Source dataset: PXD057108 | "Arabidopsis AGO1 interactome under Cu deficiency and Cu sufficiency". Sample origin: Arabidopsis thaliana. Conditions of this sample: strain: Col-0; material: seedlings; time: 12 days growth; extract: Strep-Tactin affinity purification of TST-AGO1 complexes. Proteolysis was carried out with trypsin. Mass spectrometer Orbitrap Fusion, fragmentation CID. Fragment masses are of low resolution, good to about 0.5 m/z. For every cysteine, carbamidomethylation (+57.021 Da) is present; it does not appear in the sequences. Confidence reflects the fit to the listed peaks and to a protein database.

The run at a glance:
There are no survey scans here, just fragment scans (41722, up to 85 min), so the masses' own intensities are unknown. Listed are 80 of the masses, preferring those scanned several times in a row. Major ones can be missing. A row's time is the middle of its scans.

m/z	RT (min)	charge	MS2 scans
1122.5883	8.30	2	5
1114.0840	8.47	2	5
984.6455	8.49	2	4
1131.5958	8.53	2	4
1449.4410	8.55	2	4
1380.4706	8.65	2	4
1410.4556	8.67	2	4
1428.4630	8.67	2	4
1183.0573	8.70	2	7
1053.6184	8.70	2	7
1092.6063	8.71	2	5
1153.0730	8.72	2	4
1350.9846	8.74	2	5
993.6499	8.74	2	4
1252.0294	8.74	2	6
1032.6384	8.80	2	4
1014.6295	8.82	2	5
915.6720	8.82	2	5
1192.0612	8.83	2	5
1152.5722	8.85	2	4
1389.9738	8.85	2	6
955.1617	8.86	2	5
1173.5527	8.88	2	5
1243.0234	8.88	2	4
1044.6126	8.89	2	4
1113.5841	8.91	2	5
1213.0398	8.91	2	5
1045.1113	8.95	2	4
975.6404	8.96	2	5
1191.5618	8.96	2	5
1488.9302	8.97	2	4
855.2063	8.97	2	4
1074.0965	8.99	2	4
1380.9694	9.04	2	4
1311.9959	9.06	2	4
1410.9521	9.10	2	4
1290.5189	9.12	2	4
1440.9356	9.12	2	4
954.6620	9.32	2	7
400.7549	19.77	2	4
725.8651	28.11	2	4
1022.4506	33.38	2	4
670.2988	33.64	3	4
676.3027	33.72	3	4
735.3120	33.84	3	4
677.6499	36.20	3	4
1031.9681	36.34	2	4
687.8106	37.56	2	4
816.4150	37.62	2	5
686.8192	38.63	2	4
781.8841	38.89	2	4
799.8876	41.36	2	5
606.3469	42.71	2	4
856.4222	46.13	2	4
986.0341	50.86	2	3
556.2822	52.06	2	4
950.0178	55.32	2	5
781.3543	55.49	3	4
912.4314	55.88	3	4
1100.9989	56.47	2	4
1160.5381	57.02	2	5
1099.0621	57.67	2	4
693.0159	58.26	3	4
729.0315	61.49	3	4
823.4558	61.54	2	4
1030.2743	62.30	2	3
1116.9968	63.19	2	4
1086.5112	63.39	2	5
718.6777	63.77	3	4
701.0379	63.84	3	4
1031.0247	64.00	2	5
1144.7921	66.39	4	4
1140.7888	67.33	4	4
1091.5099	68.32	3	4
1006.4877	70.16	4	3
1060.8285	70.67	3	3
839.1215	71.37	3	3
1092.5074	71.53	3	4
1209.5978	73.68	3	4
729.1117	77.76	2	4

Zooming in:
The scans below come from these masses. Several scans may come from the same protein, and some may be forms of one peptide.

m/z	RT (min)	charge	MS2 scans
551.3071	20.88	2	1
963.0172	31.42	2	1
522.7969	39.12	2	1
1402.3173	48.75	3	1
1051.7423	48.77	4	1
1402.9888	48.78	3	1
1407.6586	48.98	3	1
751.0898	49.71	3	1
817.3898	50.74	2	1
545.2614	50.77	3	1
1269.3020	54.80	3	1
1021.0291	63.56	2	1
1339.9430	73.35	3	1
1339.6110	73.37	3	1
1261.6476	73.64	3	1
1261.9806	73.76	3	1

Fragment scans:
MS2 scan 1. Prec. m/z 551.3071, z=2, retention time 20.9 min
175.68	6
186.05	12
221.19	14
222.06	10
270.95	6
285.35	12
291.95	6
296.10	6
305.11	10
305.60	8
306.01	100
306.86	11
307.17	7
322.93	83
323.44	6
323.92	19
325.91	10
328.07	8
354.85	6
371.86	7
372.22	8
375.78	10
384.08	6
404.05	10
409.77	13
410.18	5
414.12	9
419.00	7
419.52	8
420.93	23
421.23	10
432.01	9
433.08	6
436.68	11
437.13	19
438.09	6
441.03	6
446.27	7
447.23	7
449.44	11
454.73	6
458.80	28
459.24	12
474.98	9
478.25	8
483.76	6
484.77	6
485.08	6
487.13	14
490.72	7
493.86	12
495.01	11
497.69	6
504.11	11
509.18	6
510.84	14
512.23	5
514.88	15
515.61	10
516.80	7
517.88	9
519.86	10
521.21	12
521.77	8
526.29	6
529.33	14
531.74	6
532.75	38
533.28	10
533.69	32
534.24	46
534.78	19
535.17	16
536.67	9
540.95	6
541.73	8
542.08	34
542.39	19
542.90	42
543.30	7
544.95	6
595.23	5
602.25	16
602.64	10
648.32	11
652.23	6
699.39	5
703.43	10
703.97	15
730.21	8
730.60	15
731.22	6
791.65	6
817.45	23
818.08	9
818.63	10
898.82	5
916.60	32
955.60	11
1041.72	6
Proposed peptides:
* ANVSKELNAR - 95%
Fragment assignments: precursor-H2O^2 = 542.08, y(8) = 916.60, y(8)^2 = 458.80, y(7) = 817.45, y(5) = 602.25, y(6) = 730.60, b(2) = 186.05, b(3) = 285.35, b(4) = 372.22

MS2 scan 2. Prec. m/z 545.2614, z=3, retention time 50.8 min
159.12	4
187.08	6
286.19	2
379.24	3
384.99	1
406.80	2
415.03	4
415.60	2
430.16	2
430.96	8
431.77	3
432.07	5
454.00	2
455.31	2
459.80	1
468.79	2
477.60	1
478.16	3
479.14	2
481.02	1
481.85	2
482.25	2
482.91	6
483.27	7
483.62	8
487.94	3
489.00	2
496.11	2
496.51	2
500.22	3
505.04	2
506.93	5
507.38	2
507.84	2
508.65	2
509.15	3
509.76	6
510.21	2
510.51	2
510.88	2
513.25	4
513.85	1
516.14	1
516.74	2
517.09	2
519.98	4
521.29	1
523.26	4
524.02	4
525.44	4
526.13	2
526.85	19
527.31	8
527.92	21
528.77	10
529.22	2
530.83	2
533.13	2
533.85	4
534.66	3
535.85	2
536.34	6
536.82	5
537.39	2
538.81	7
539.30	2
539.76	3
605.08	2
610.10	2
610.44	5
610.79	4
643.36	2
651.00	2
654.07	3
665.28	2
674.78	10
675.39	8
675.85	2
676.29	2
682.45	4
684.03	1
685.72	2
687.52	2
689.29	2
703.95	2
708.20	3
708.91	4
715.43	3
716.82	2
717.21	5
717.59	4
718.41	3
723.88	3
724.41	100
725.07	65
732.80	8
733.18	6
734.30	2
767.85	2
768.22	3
Proposed peptides:
* SVVEYFHETYGFR - 99%
Fragment assignments: y(11)^2 = 724.41, b(6) = 725.07, y(10)^2 = 674.78, b(2) = 187.08, b(4) = 415.03

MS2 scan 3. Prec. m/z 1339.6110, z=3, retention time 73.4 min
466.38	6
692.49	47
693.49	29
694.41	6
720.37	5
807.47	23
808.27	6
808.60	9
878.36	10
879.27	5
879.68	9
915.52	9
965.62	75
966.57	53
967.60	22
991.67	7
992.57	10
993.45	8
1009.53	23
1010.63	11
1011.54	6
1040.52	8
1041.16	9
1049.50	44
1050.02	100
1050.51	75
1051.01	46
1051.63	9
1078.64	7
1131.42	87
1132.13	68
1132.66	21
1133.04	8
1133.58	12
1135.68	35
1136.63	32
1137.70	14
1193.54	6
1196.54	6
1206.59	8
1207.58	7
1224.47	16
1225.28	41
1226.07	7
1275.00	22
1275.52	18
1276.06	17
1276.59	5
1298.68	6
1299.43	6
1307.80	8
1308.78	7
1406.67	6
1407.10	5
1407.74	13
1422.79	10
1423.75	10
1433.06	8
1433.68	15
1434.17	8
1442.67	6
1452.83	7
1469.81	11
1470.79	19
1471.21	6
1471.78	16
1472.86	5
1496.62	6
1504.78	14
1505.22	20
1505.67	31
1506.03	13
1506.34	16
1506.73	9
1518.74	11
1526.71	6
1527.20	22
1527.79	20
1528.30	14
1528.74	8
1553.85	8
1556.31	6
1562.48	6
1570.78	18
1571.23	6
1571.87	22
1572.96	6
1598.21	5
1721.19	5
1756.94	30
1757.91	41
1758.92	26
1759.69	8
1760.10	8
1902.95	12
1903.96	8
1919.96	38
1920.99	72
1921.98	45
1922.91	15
Proposed peptides:
* YLGPFSENTPSYLTGEYPGDYGWDTAGLSADPETFAK - 90%
Fragment assignments: y(21)^2 = 1131.42, y(9) = 965.62, y(9)+i = 966.57, y(6) = 692.49, y(20)^2 = 1049.50, b(16)+i = 1757.91, b(17) = 1919.96, y(11) = 1135.68, b(16) = 1756.94, b(9) = 1009.53, y(7) = 807.47, y(24)^2 = 1275.00, y(23)^2 = 1224.47, y(28)^2 = 1504.78, b(17)-NH3 = 1902.95, b(9)+i = 1010.63, b(13) = 1469.81, y(14)+i = 1423.75, y(14) = 1422.79, y(12) = 1206.59, b(14)-NH3 = 1553.85, y(13) = 1307.80, b(17)-NH3+i = 1903.96, b(13)-NH3 = 1452.83, y(12)+i = 1207.58, y(13)+i = 1308.78, y(10) = 1078.64, y(4) = 466.38, b(28)^2 = 1526.71, b(11) = 1193.54

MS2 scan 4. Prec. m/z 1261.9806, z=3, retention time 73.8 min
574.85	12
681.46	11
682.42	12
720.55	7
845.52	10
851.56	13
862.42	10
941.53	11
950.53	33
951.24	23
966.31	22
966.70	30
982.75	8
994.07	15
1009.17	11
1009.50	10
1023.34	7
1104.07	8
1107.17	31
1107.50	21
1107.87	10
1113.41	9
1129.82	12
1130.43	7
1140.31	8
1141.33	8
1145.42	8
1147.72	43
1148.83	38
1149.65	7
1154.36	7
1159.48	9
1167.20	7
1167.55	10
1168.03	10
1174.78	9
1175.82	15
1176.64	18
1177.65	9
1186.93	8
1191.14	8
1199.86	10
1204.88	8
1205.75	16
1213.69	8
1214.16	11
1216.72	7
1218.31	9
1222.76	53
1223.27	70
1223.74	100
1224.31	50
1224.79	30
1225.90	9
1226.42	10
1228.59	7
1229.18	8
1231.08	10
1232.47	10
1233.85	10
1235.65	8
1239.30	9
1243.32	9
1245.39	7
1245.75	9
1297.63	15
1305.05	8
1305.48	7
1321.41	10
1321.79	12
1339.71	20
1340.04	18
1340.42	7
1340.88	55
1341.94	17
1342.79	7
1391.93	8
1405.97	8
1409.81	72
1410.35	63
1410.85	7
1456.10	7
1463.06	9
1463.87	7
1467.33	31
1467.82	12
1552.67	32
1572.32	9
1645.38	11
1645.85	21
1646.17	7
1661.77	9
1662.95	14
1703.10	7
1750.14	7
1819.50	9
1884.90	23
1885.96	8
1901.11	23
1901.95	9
Proposed peptides:
* IGGGPLGEGLDPLYPGGAFDPLN[Deamidated]LAEDPEAFSELKVK - 35%
Fragment assignments: y(26)^2 = 1409.81, y(23)^2 = 1223.27, y(10) = 1147.72, y(10)+i = 1148.83, y(29)^2 = 1552.67, y(27)^2 = 1467.33, b(11) = 966.70, y(17)^2 = 951.24, y(17) = 1901.11, b(14) = 1339.71, b(13) = 1176.64, b(10) = 851.56, b(14)-H2O = 1321.79, y(31)^2 = 1645.38, b(8) = 681.46, y(33)^3 = 1167.55, y(11)-NH3 = 1245.75, b(13)+i = 1177.65, y(22)^2 = 1174.78, b(36)^2 = 1819.50, y(17)+i = 1901.95, y(13) = 1463.06, y(24)^2 = 1305.05, y(12) = 1391.93, b(9)-H2O = 720.55, y(13)+i = 1463.87

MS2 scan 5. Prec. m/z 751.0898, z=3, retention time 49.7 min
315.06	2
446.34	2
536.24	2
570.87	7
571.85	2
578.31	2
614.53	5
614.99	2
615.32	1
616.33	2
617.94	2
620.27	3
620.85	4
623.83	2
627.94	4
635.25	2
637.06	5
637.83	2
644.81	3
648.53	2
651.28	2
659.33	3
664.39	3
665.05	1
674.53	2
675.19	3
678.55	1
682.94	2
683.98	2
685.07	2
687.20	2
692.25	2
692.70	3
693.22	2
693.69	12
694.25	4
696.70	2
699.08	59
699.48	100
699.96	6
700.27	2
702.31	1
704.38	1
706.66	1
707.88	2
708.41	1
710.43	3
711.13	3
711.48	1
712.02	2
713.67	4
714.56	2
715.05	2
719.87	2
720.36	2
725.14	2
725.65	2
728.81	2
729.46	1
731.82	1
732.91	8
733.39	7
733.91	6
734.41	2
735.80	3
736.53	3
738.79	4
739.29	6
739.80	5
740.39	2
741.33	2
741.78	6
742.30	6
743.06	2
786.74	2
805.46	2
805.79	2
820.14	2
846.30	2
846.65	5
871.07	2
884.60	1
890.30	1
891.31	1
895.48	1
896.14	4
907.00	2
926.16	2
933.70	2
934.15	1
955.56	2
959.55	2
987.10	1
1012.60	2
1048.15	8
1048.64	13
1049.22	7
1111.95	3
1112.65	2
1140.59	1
Proposed peptides:
* GVPEQMEIKVPSDKVGVIIGR - 90%
Fragment assignments: y(19)^3 = 699.48, y(19)^2 = 1048.15, y(11)^2 = 570.87, y(6) = 614.53, y(15)^2 = 805.46, y(16)^2 = 871.07

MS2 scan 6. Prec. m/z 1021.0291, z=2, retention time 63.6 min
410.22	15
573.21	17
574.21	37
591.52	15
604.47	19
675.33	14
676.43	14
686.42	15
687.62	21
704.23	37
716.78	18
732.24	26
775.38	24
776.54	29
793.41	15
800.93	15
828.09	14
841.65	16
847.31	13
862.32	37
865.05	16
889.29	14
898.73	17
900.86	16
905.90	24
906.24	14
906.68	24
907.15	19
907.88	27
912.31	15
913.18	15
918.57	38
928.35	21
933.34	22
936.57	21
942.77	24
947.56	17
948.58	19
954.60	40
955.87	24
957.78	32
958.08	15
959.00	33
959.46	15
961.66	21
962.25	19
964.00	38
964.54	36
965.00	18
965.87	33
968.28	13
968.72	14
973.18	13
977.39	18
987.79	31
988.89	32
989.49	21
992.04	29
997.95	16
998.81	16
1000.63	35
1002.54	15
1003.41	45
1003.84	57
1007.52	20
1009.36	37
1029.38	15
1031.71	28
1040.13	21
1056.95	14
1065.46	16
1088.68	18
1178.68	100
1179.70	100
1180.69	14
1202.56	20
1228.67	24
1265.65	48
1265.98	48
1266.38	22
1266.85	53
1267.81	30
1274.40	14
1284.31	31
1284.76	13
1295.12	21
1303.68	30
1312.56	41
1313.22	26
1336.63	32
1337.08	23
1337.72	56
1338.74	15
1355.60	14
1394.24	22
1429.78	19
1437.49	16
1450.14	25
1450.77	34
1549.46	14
Proposed peptides:
* EGQIYLASPYTAAASALTGR picked at isotope +1 - 85%
Fragment assignments: y(12) = 1178.68, y(13) = 1265.65, y(10) = 918.57, b(6) = 704.23, b(5)-NH3 = 574.21, b(8) = 862.32, y(14) = 1336.63, b(7) = 775.38, y(6) = 604.47, b(5)-H2O = 573.21, b(9) = 959.46, b(6)-H2O = 686.42, b(4)-H2O = 410.22, a(6) = 676.43, y(7) = 675.33

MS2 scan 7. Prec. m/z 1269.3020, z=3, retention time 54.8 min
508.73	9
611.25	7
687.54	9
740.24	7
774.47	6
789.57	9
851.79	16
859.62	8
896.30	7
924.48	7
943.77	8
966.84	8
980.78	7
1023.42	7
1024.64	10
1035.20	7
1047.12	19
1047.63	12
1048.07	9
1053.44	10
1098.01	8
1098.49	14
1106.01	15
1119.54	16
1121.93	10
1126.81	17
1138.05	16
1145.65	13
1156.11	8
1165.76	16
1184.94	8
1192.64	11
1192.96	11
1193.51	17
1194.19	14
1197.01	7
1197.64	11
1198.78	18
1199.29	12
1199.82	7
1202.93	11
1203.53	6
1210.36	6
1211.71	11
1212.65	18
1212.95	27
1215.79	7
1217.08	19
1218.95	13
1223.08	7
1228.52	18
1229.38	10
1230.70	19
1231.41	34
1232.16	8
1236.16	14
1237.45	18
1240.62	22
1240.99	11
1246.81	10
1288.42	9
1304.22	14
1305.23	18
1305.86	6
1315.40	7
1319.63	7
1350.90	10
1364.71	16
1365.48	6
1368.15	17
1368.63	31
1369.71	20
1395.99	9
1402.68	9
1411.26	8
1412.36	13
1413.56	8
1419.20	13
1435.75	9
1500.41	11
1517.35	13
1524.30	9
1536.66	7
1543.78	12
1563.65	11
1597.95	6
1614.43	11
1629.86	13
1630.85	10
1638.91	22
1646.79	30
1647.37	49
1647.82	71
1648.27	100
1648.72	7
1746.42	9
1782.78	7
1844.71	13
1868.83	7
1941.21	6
Proposed peptides:
* IVTAKPAESSSPPASSSDFEDLFKDTPNLTTQQ[Deamidated]APK - 25%
* IVTAKPAESSSPPASSSDFEDLFKDTPNLTTQ[Deamidated]QAPK - 25%
* IVTAKPAESSSPPASSSDFEDLFKDTPNLTTQQAPK picked at isotope +1 - 20%
* IVTAKPAESSSPPASSSDFEDLFKDTPN[Deamidated]LTTQQAPK - 15%
Fragment assignments for the leading candidate: y(31)^2 = 1647.37, y(25)^2 = 1368.63, y(34)^3 = 1198.78, b(25)^2 = 1304.22, y(10) = 1098.49, y(18)^2 = 1047.63, y(29)^2 = 1563.65, b(24)^2 = 1246.81, b(33)^2 = 1746.42, y(7) = 774.47, b(17) = 1597.95

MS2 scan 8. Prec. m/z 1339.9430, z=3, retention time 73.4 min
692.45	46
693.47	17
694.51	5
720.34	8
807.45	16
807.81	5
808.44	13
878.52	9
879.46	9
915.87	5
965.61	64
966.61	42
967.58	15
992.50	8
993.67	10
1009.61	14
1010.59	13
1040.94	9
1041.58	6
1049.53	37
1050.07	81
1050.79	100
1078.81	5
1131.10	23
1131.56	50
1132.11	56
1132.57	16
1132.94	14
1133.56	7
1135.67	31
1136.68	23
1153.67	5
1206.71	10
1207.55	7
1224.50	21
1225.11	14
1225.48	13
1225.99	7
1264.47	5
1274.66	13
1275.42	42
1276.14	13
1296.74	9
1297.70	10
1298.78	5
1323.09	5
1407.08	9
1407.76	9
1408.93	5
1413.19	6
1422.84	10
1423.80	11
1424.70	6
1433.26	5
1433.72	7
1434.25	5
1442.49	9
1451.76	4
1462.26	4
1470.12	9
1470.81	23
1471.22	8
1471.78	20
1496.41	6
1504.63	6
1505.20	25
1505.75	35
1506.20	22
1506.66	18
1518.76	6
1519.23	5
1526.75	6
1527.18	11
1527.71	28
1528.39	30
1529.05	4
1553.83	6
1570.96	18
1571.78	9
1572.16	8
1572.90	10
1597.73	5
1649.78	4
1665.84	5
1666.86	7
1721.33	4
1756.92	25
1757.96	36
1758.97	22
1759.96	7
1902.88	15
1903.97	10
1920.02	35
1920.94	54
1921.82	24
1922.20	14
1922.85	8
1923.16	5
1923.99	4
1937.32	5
Against scan 3, the neutral mass is about 1.00 Da heavier. The peaks in common include that scan's y(9), y(11), y(12), y(14), y(20)^2, y(21)^2, y(23)^2 and y(24)^2.
Proposed peptides:
* YLGPFSEN[Deamidated]TPSYLTGEYPGDYGWDTAGLSADPETFAK - 55%
* YLGPFSENTPSYLTGEYPGDYGWDTAGLSADPETFAK picked at isotope +1 - 5%
Fragment assignments for the leading candidate: y(9) = 965.61, b(17) = 1920.94, y(6) = 692.45, y(9)+i = 966.61, y(20)^2 = 1049.53, b(16) = 1757.96, y(11) = 1135.67, b(17)+i = 1921.82, y(11)+i = 1136.68, b(13) = 1470.81, y(21)^2 = 1131.10, b(16)+i = 1758.97, y(23)^2 = 1224.50, b(29)^2 = 1570.96, y(6)+i = 693.47, y(7) = 807.45, b(17)-H2O = 1902.88, b(18)^2 = 1009.61, y(24)^2 = 1274.66, b(28)^2 = 1527.18, y(14)+i = 1423.80, y(12) = 1206.71, y(14) = 1422.84, b(26)^2 = 1442.49, y(8) = 878.52, y(12)+i = 1207.55, b(14)-H2O = 1553.83, b(26)-H2O^2 = 1433.26, y(16) = 1665.84

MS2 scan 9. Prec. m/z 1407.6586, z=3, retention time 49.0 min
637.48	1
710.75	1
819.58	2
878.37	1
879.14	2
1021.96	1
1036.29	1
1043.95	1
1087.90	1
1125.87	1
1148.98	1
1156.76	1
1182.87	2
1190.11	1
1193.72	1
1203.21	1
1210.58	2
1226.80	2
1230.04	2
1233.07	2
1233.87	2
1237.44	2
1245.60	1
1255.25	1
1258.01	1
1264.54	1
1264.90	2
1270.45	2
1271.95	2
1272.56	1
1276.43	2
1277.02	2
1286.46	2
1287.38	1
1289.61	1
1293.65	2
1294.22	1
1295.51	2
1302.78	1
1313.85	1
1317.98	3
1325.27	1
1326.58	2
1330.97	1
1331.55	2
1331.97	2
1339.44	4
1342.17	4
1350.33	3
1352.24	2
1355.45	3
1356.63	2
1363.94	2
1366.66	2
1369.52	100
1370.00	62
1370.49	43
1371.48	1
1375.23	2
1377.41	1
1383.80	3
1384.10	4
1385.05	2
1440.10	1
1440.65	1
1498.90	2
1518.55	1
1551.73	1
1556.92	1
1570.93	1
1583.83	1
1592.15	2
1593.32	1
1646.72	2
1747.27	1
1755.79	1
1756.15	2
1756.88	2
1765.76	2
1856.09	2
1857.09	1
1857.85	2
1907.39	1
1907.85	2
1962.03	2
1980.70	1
Proposed peptides:
* KLENLESEILEQQHAGSIDNDVSVDDDKN[Deamidated]ASDYCQLK - 20%
* KLEN[Deamidated]LESEILEQQHAGSIDNDVSVDDDKNASDYCQLK - 5%
* KLENLESEILEQQHAGSIDNDVSVDDDKNASDYCQ[Deamidated]LK - 5%
Fragment assignments for the leading candidate: b(32)^2 = 1756.15, y(22)^2 = 1230.04, y(16) = 1857.85

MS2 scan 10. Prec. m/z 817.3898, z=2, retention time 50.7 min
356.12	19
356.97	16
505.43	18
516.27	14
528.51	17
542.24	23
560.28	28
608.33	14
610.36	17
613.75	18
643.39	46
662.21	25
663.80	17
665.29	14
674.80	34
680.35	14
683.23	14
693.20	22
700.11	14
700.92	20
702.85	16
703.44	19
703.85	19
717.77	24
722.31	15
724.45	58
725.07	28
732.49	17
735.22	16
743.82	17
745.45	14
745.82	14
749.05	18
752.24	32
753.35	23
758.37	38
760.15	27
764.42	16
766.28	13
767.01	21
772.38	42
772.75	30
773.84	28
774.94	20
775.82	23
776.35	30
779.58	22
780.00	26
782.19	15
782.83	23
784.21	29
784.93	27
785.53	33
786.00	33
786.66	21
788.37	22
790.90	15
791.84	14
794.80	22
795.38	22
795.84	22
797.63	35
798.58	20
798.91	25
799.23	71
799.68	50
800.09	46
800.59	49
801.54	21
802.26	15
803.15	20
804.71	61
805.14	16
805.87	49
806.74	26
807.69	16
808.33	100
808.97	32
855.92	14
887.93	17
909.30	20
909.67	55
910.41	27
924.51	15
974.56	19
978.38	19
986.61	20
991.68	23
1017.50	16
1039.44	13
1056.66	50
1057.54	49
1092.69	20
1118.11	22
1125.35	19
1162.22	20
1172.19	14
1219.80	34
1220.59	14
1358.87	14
Proposed peptides:
* SVVEYFHETYGFR - 99%
Fragment assignments: precursor-H2O^2 = 808.33, y(11)^2 = 724.45, y(7) = 909.67, y(8) = 1056.66, y(5) = 643.39, y(6) = 772.38, y(9) = 1219.80, b(5)-H2O = 560.28, y(4) = 542.24, b(8) = 991.68, b(9) = 1092.69

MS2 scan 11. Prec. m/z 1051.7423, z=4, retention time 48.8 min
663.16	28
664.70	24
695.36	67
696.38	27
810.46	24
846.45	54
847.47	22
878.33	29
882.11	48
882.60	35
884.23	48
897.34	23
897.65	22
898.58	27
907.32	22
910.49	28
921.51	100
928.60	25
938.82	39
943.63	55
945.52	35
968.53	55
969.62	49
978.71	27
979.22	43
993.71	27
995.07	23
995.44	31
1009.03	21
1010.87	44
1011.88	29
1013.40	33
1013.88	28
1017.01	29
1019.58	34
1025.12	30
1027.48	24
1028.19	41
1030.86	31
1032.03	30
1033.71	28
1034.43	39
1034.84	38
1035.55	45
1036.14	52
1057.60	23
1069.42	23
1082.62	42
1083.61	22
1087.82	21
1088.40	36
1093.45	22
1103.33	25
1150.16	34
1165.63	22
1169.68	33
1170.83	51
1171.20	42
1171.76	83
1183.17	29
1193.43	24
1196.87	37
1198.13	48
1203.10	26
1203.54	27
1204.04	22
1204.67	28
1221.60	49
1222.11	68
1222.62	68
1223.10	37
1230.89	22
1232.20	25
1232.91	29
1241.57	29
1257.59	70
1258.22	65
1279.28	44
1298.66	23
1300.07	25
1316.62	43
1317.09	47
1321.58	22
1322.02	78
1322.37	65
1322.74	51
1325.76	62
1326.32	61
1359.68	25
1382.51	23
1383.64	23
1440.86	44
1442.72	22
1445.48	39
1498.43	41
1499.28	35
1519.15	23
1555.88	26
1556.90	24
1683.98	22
Proposed peptides:
* KLENLESEILEQQHAGSIDNDVSVDDDKNASDYCQPK - 99%
Fragment assignments: y(35)^3 = 1322.02, y(5) = 695.36, y(11) or y(24)^2 = 1325.76, y(8) = 968.53, b(8) = 943.63, y(22)^2 = 1221.60, b(15)^2 = 882.11, b(24)^3 or y(24)^3 = 884.23, y(18)^2 = 1035.55, y(12) = 1440.86, b(18)^2 = 1010.87, y(9) = 1082.62, b(10) = 1169.68, y(17)^2 = 978.71, y(5)+i = 696.38, y(13) = 1555.88, y(32)^3 = 1203.10, b(22)^2 = 1232.20, y(36)^3 = 1359.68, y(6) = 810.46, y(21)^2 = 1193.43, y(13)+i = 1556.90, b(11) = 1298.66, y(7) = 897.34, y(9)+i = 1083.61

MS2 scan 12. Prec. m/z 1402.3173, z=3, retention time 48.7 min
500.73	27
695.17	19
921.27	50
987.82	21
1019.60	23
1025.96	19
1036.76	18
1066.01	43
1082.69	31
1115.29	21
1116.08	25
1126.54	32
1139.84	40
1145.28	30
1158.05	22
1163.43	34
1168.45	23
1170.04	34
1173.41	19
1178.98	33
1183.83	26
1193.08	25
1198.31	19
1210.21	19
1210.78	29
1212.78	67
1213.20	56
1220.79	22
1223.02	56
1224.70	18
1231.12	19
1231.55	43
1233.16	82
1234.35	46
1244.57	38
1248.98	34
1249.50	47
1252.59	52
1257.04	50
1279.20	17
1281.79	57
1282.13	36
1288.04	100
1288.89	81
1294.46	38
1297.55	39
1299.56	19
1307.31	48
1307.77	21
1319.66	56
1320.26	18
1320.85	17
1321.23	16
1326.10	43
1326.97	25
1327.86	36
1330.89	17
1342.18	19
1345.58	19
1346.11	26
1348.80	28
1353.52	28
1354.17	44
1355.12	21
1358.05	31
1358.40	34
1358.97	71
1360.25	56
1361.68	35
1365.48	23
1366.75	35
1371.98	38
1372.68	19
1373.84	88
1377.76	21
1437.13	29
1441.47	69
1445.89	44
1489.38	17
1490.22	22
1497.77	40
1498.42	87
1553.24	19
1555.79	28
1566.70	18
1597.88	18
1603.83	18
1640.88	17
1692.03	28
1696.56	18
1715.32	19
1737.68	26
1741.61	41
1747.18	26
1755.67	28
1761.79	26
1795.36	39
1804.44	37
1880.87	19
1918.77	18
Proposed peptides: unknown

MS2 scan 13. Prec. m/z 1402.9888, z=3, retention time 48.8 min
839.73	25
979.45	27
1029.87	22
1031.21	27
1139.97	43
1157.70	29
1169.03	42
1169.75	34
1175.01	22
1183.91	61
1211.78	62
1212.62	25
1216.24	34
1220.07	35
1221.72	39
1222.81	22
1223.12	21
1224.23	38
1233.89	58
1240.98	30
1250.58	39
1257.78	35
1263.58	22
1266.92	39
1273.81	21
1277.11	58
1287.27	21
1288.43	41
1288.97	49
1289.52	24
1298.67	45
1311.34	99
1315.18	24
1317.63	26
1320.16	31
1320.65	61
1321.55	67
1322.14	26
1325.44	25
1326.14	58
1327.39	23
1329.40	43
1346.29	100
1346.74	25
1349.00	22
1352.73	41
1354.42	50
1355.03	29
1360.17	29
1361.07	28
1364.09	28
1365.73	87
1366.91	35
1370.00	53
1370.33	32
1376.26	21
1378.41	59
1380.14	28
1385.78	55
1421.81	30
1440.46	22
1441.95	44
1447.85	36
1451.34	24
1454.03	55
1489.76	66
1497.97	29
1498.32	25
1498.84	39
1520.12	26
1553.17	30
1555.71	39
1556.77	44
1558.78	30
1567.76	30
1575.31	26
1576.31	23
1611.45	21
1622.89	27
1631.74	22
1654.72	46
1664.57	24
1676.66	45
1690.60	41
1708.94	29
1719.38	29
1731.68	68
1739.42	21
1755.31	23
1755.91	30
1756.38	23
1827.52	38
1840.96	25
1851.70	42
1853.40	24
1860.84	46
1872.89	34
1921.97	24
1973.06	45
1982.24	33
Proposed peptides:
* KLENLESEILEQQHAGSIDN[Deamidated]DVSVDDDKNASDYCQPK picked at isotope +2 - 55%
* KLENLESEILEQQHAGSIDNDVSVDDDKNASDYCQPK picked at isotope +3 - 15%
* KLENLESEILEQQHAGSIDNDVSVDDDKN[Deamidated]ASDYCQPK picked at isotope +2 - 5%
Fragment assignments for the leading candidate: b(35)^3 = 1321.55, y(24)^2 or b(24)^2 = 1326.14, y(26)^2 = 1454.03, y(33)^2 = 1860.84, y(14) = 1654.72, b(11) = 1298.67, y(13)+i = 1556.77, y(13) = 1555.71, y(23)^2 = 1257.78, b(10) = 1169.75, y(35)^2 = 1982.24, b(32)^2 = 1755.91, y(29)-H2O^2 = 1622.89, y(35)^3 = 1322.14, y(28)^2 = 1575.31, y(16) = 1840.96, y(11) = 1325.44, b(27)^2 = 1498.32, y(29)^2 = 1631.74, y(12) = 1440.46

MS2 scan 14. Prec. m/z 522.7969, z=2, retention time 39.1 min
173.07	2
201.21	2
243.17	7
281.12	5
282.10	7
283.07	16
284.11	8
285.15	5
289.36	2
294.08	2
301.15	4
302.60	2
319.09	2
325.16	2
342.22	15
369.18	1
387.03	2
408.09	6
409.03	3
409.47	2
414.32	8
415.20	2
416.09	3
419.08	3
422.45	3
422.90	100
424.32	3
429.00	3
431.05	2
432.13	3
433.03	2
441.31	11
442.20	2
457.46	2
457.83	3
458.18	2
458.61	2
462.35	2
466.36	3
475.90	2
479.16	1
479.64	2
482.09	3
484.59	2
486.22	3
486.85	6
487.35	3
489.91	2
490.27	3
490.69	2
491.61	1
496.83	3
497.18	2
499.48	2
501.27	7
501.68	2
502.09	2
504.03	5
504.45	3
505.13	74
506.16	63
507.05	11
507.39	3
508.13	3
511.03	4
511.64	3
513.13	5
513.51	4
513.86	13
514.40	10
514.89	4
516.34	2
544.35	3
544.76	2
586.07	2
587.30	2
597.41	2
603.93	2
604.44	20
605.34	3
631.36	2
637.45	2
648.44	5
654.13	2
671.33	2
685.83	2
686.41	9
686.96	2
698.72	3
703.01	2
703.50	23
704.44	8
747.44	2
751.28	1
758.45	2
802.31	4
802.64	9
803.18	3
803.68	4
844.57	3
Proposed peptides:
* NGAVVPVNKF - 99%
Fragment assignments: y(6) = 703.50, y(5) = 604.44, b(4) = 342.22, precursor-H2O^2 = 513.86, b(5) = 441.31, y(7) = 802.64, y(6)-NH3 = 686.41, y(6)+i = 704.44, b(3) = 243.17, y(4) = 507.39, y(5)+i = 605.34, b(5)-NH3 = 424.32, b(4)-NH3 = 325.16, b(7) = 637.45, b(5)+i = 442.20

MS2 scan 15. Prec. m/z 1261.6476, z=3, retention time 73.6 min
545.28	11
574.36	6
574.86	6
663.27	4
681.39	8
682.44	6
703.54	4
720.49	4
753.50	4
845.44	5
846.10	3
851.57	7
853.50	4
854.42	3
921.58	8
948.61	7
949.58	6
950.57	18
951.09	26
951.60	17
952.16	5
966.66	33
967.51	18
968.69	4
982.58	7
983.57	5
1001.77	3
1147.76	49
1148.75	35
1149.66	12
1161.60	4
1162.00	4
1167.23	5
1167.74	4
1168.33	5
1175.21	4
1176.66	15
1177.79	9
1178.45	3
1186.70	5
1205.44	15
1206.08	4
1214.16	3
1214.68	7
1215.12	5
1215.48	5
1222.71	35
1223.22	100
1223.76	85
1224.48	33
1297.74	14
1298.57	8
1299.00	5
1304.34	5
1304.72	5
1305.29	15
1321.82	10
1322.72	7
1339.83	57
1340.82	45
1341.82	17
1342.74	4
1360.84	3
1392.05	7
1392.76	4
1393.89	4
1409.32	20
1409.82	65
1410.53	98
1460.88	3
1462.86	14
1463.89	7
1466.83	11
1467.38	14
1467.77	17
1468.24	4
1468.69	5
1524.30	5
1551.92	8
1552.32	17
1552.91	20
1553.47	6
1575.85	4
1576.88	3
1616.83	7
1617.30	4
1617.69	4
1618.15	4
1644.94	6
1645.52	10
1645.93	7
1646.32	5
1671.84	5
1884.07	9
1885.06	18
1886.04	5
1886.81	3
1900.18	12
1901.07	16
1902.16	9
Proposed peptides:
* IGGGPLGEGLDPLYPGGAFDPLNLAEDPEAFSELKVK - 90%
Fragment assignments: b(14) = 1339.83, y(10) = 1147.76, b(14)+i = 1340.82, y(10)+i = 1148.75, y(23)^2 = 1222.71, b(11) = 966.66, y(26)^2 = 1409.32, y(17)^2 = 950.57, b(11)+i = 967.51, y(17)+i = 1901.07, b(13) = 1176.66, y(13) = 1462.86, y(17) = 1900.18, y(27)^2 = 1466.83, b(14)-H2O = 1321.82, b(13)+i = 1177.79, b(20) = 1884.07, y(8) = 921.58, y(29)^2 = 1551.92, b(8) = 681.39, b(10) = 851.57, b(11)-H2O = 948.61, y(13)+i = 1463.89, b(14)-H2O+i = 1322.72, y(31)^2 = 1644.94, b(11)-H2O+i = 949.58, y(24)^2 = 1304.34, y(6) = 703.54, b(9)-H2O = 720.49, y(25)^2 = 1360.84

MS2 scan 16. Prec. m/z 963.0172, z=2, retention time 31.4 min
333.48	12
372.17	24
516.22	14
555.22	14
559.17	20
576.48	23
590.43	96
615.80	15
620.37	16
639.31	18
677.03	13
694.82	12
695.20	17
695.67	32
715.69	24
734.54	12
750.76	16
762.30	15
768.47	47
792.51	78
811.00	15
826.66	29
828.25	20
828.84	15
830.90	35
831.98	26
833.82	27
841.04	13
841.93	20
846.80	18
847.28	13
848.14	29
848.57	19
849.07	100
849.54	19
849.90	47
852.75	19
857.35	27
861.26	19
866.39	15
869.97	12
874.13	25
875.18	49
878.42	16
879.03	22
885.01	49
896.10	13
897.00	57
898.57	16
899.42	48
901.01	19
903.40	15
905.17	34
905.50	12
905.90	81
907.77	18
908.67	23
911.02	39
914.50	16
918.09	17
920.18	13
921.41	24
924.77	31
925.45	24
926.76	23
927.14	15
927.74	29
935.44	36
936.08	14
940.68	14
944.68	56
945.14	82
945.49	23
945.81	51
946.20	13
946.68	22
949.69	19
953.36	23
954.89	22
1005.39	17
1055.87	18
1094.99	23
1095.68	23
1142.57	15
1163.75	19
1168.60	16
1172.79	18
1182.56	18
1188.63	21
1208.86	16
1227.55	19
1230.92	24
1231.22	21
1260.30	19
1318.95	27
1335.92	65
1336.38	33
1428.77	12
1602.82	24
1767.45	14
Proposed peptides:
* ARIQLIPQNEGDASKER - 95%
Fragment assignments: y(5) = 590.43, b(7) = 792.51, b(12) = 1335.92, b(6) = 695.67, y(16)^2 = 927.74, b(10) = 1163.75, y(9) = 1005.39, y(7) = 762.30

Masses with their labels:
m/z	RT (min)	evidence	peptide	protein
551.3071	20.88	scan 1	ANVSKELNAR	AGD5
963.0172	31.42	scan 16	ARIQLIPQNEGDASKER	KH domain-containing protein (Q0WLY0)
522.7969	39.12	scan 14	NGAVVPVNKF	NAD(P)-binding Rossmann-fold superfamily protein (A0A384L043)
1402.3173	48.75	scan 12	no label	-
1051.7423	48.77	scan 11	KLENLESEILEQQHAGSIDNDVSVDDDKNASDYCQPK	KH domain-containing protein (Q0WLY0)
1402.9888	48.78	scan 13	KLENLESEILEQQHAGSIDN[Deamidated]DVSVDDDKNASDYCQPK picked at isotope +2 (uncertain)	KH domain-containing protein (Q0WLY0), if the peptide is right
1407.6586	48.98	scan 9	KLENLESEILEQQHAGSIDNDVSVDDDKN[Deamidated]ASDYCQLK (only a guess)	a variant or close relative of KH domain-containing protein (Q0WLY0), if the peptide is right
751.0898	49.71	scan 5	GVPEQMEIKVPSDKVGVIIGR	KH domain-containing protein (Q0WLY0)
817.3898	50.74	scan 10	SVVEYFHETYGFR	AGO1
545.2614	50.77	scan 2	SVVEYFHETYGFR	AGO1
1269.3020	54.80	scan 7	IVTAKPAESSSPPASSSDFEDLFKDTPNLTTQQ[Deamidated]APK (modification uncertain)	AGD5
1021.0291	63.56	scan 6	EGQIYLASPYTAAASALTGR picked at isotope +1	IIL1
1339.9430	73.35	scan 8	YLGPFSEN[Deamidated]TPSYLTGEYPGDYGWDTAGLSADPETFAK (uncertain)	LHCB2.4 (or a close relative), if the peptide is right
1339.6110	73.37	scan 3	YLGPFSENTPSYLTGEYPGDYGWDTAGLSADPETFAK	LHCB2.4 (or a close relative)
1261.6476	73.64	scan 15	IGGGPLGEGLDPLYPGGAFDPLNLAEDPEAFSELKVK	LHCB2.4 (or a close relative)
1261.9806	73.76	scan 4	IGGGPLGEGLDPLYPGGAFDPLN[Deamidated]LAEDPEAFSELKVK (only a guess)	LHCB2.4 (or a close relative), if the peptide is right

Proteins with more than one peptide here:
- Scans 1 and 7: 2 peptides of ADP-ribosylation factor GTPase-activating protein AGD5 (AGD5, Q9FL69). These scans cover residues 5-14 and 275-310 of its 483 residues.
- Scans 3 and 15: 2 peptides of Chlorophyll a-b binding protein 2.4, chloroplastic (LHCB2.4, Q9XF87). These scans cover residues 58-94 and 177-213 of its 266 residues. Each could also come from a close relative. Scans 4 and 8 may belong here too.
- Scans 5, 11 and 16: 3 peptides of KH domain-containing protein (At1g33680, Q0WLY0). These scans cover residues 19-55, 317-337 and 351-367 of its 763 residues. Scans 9 and 13 may belong here too.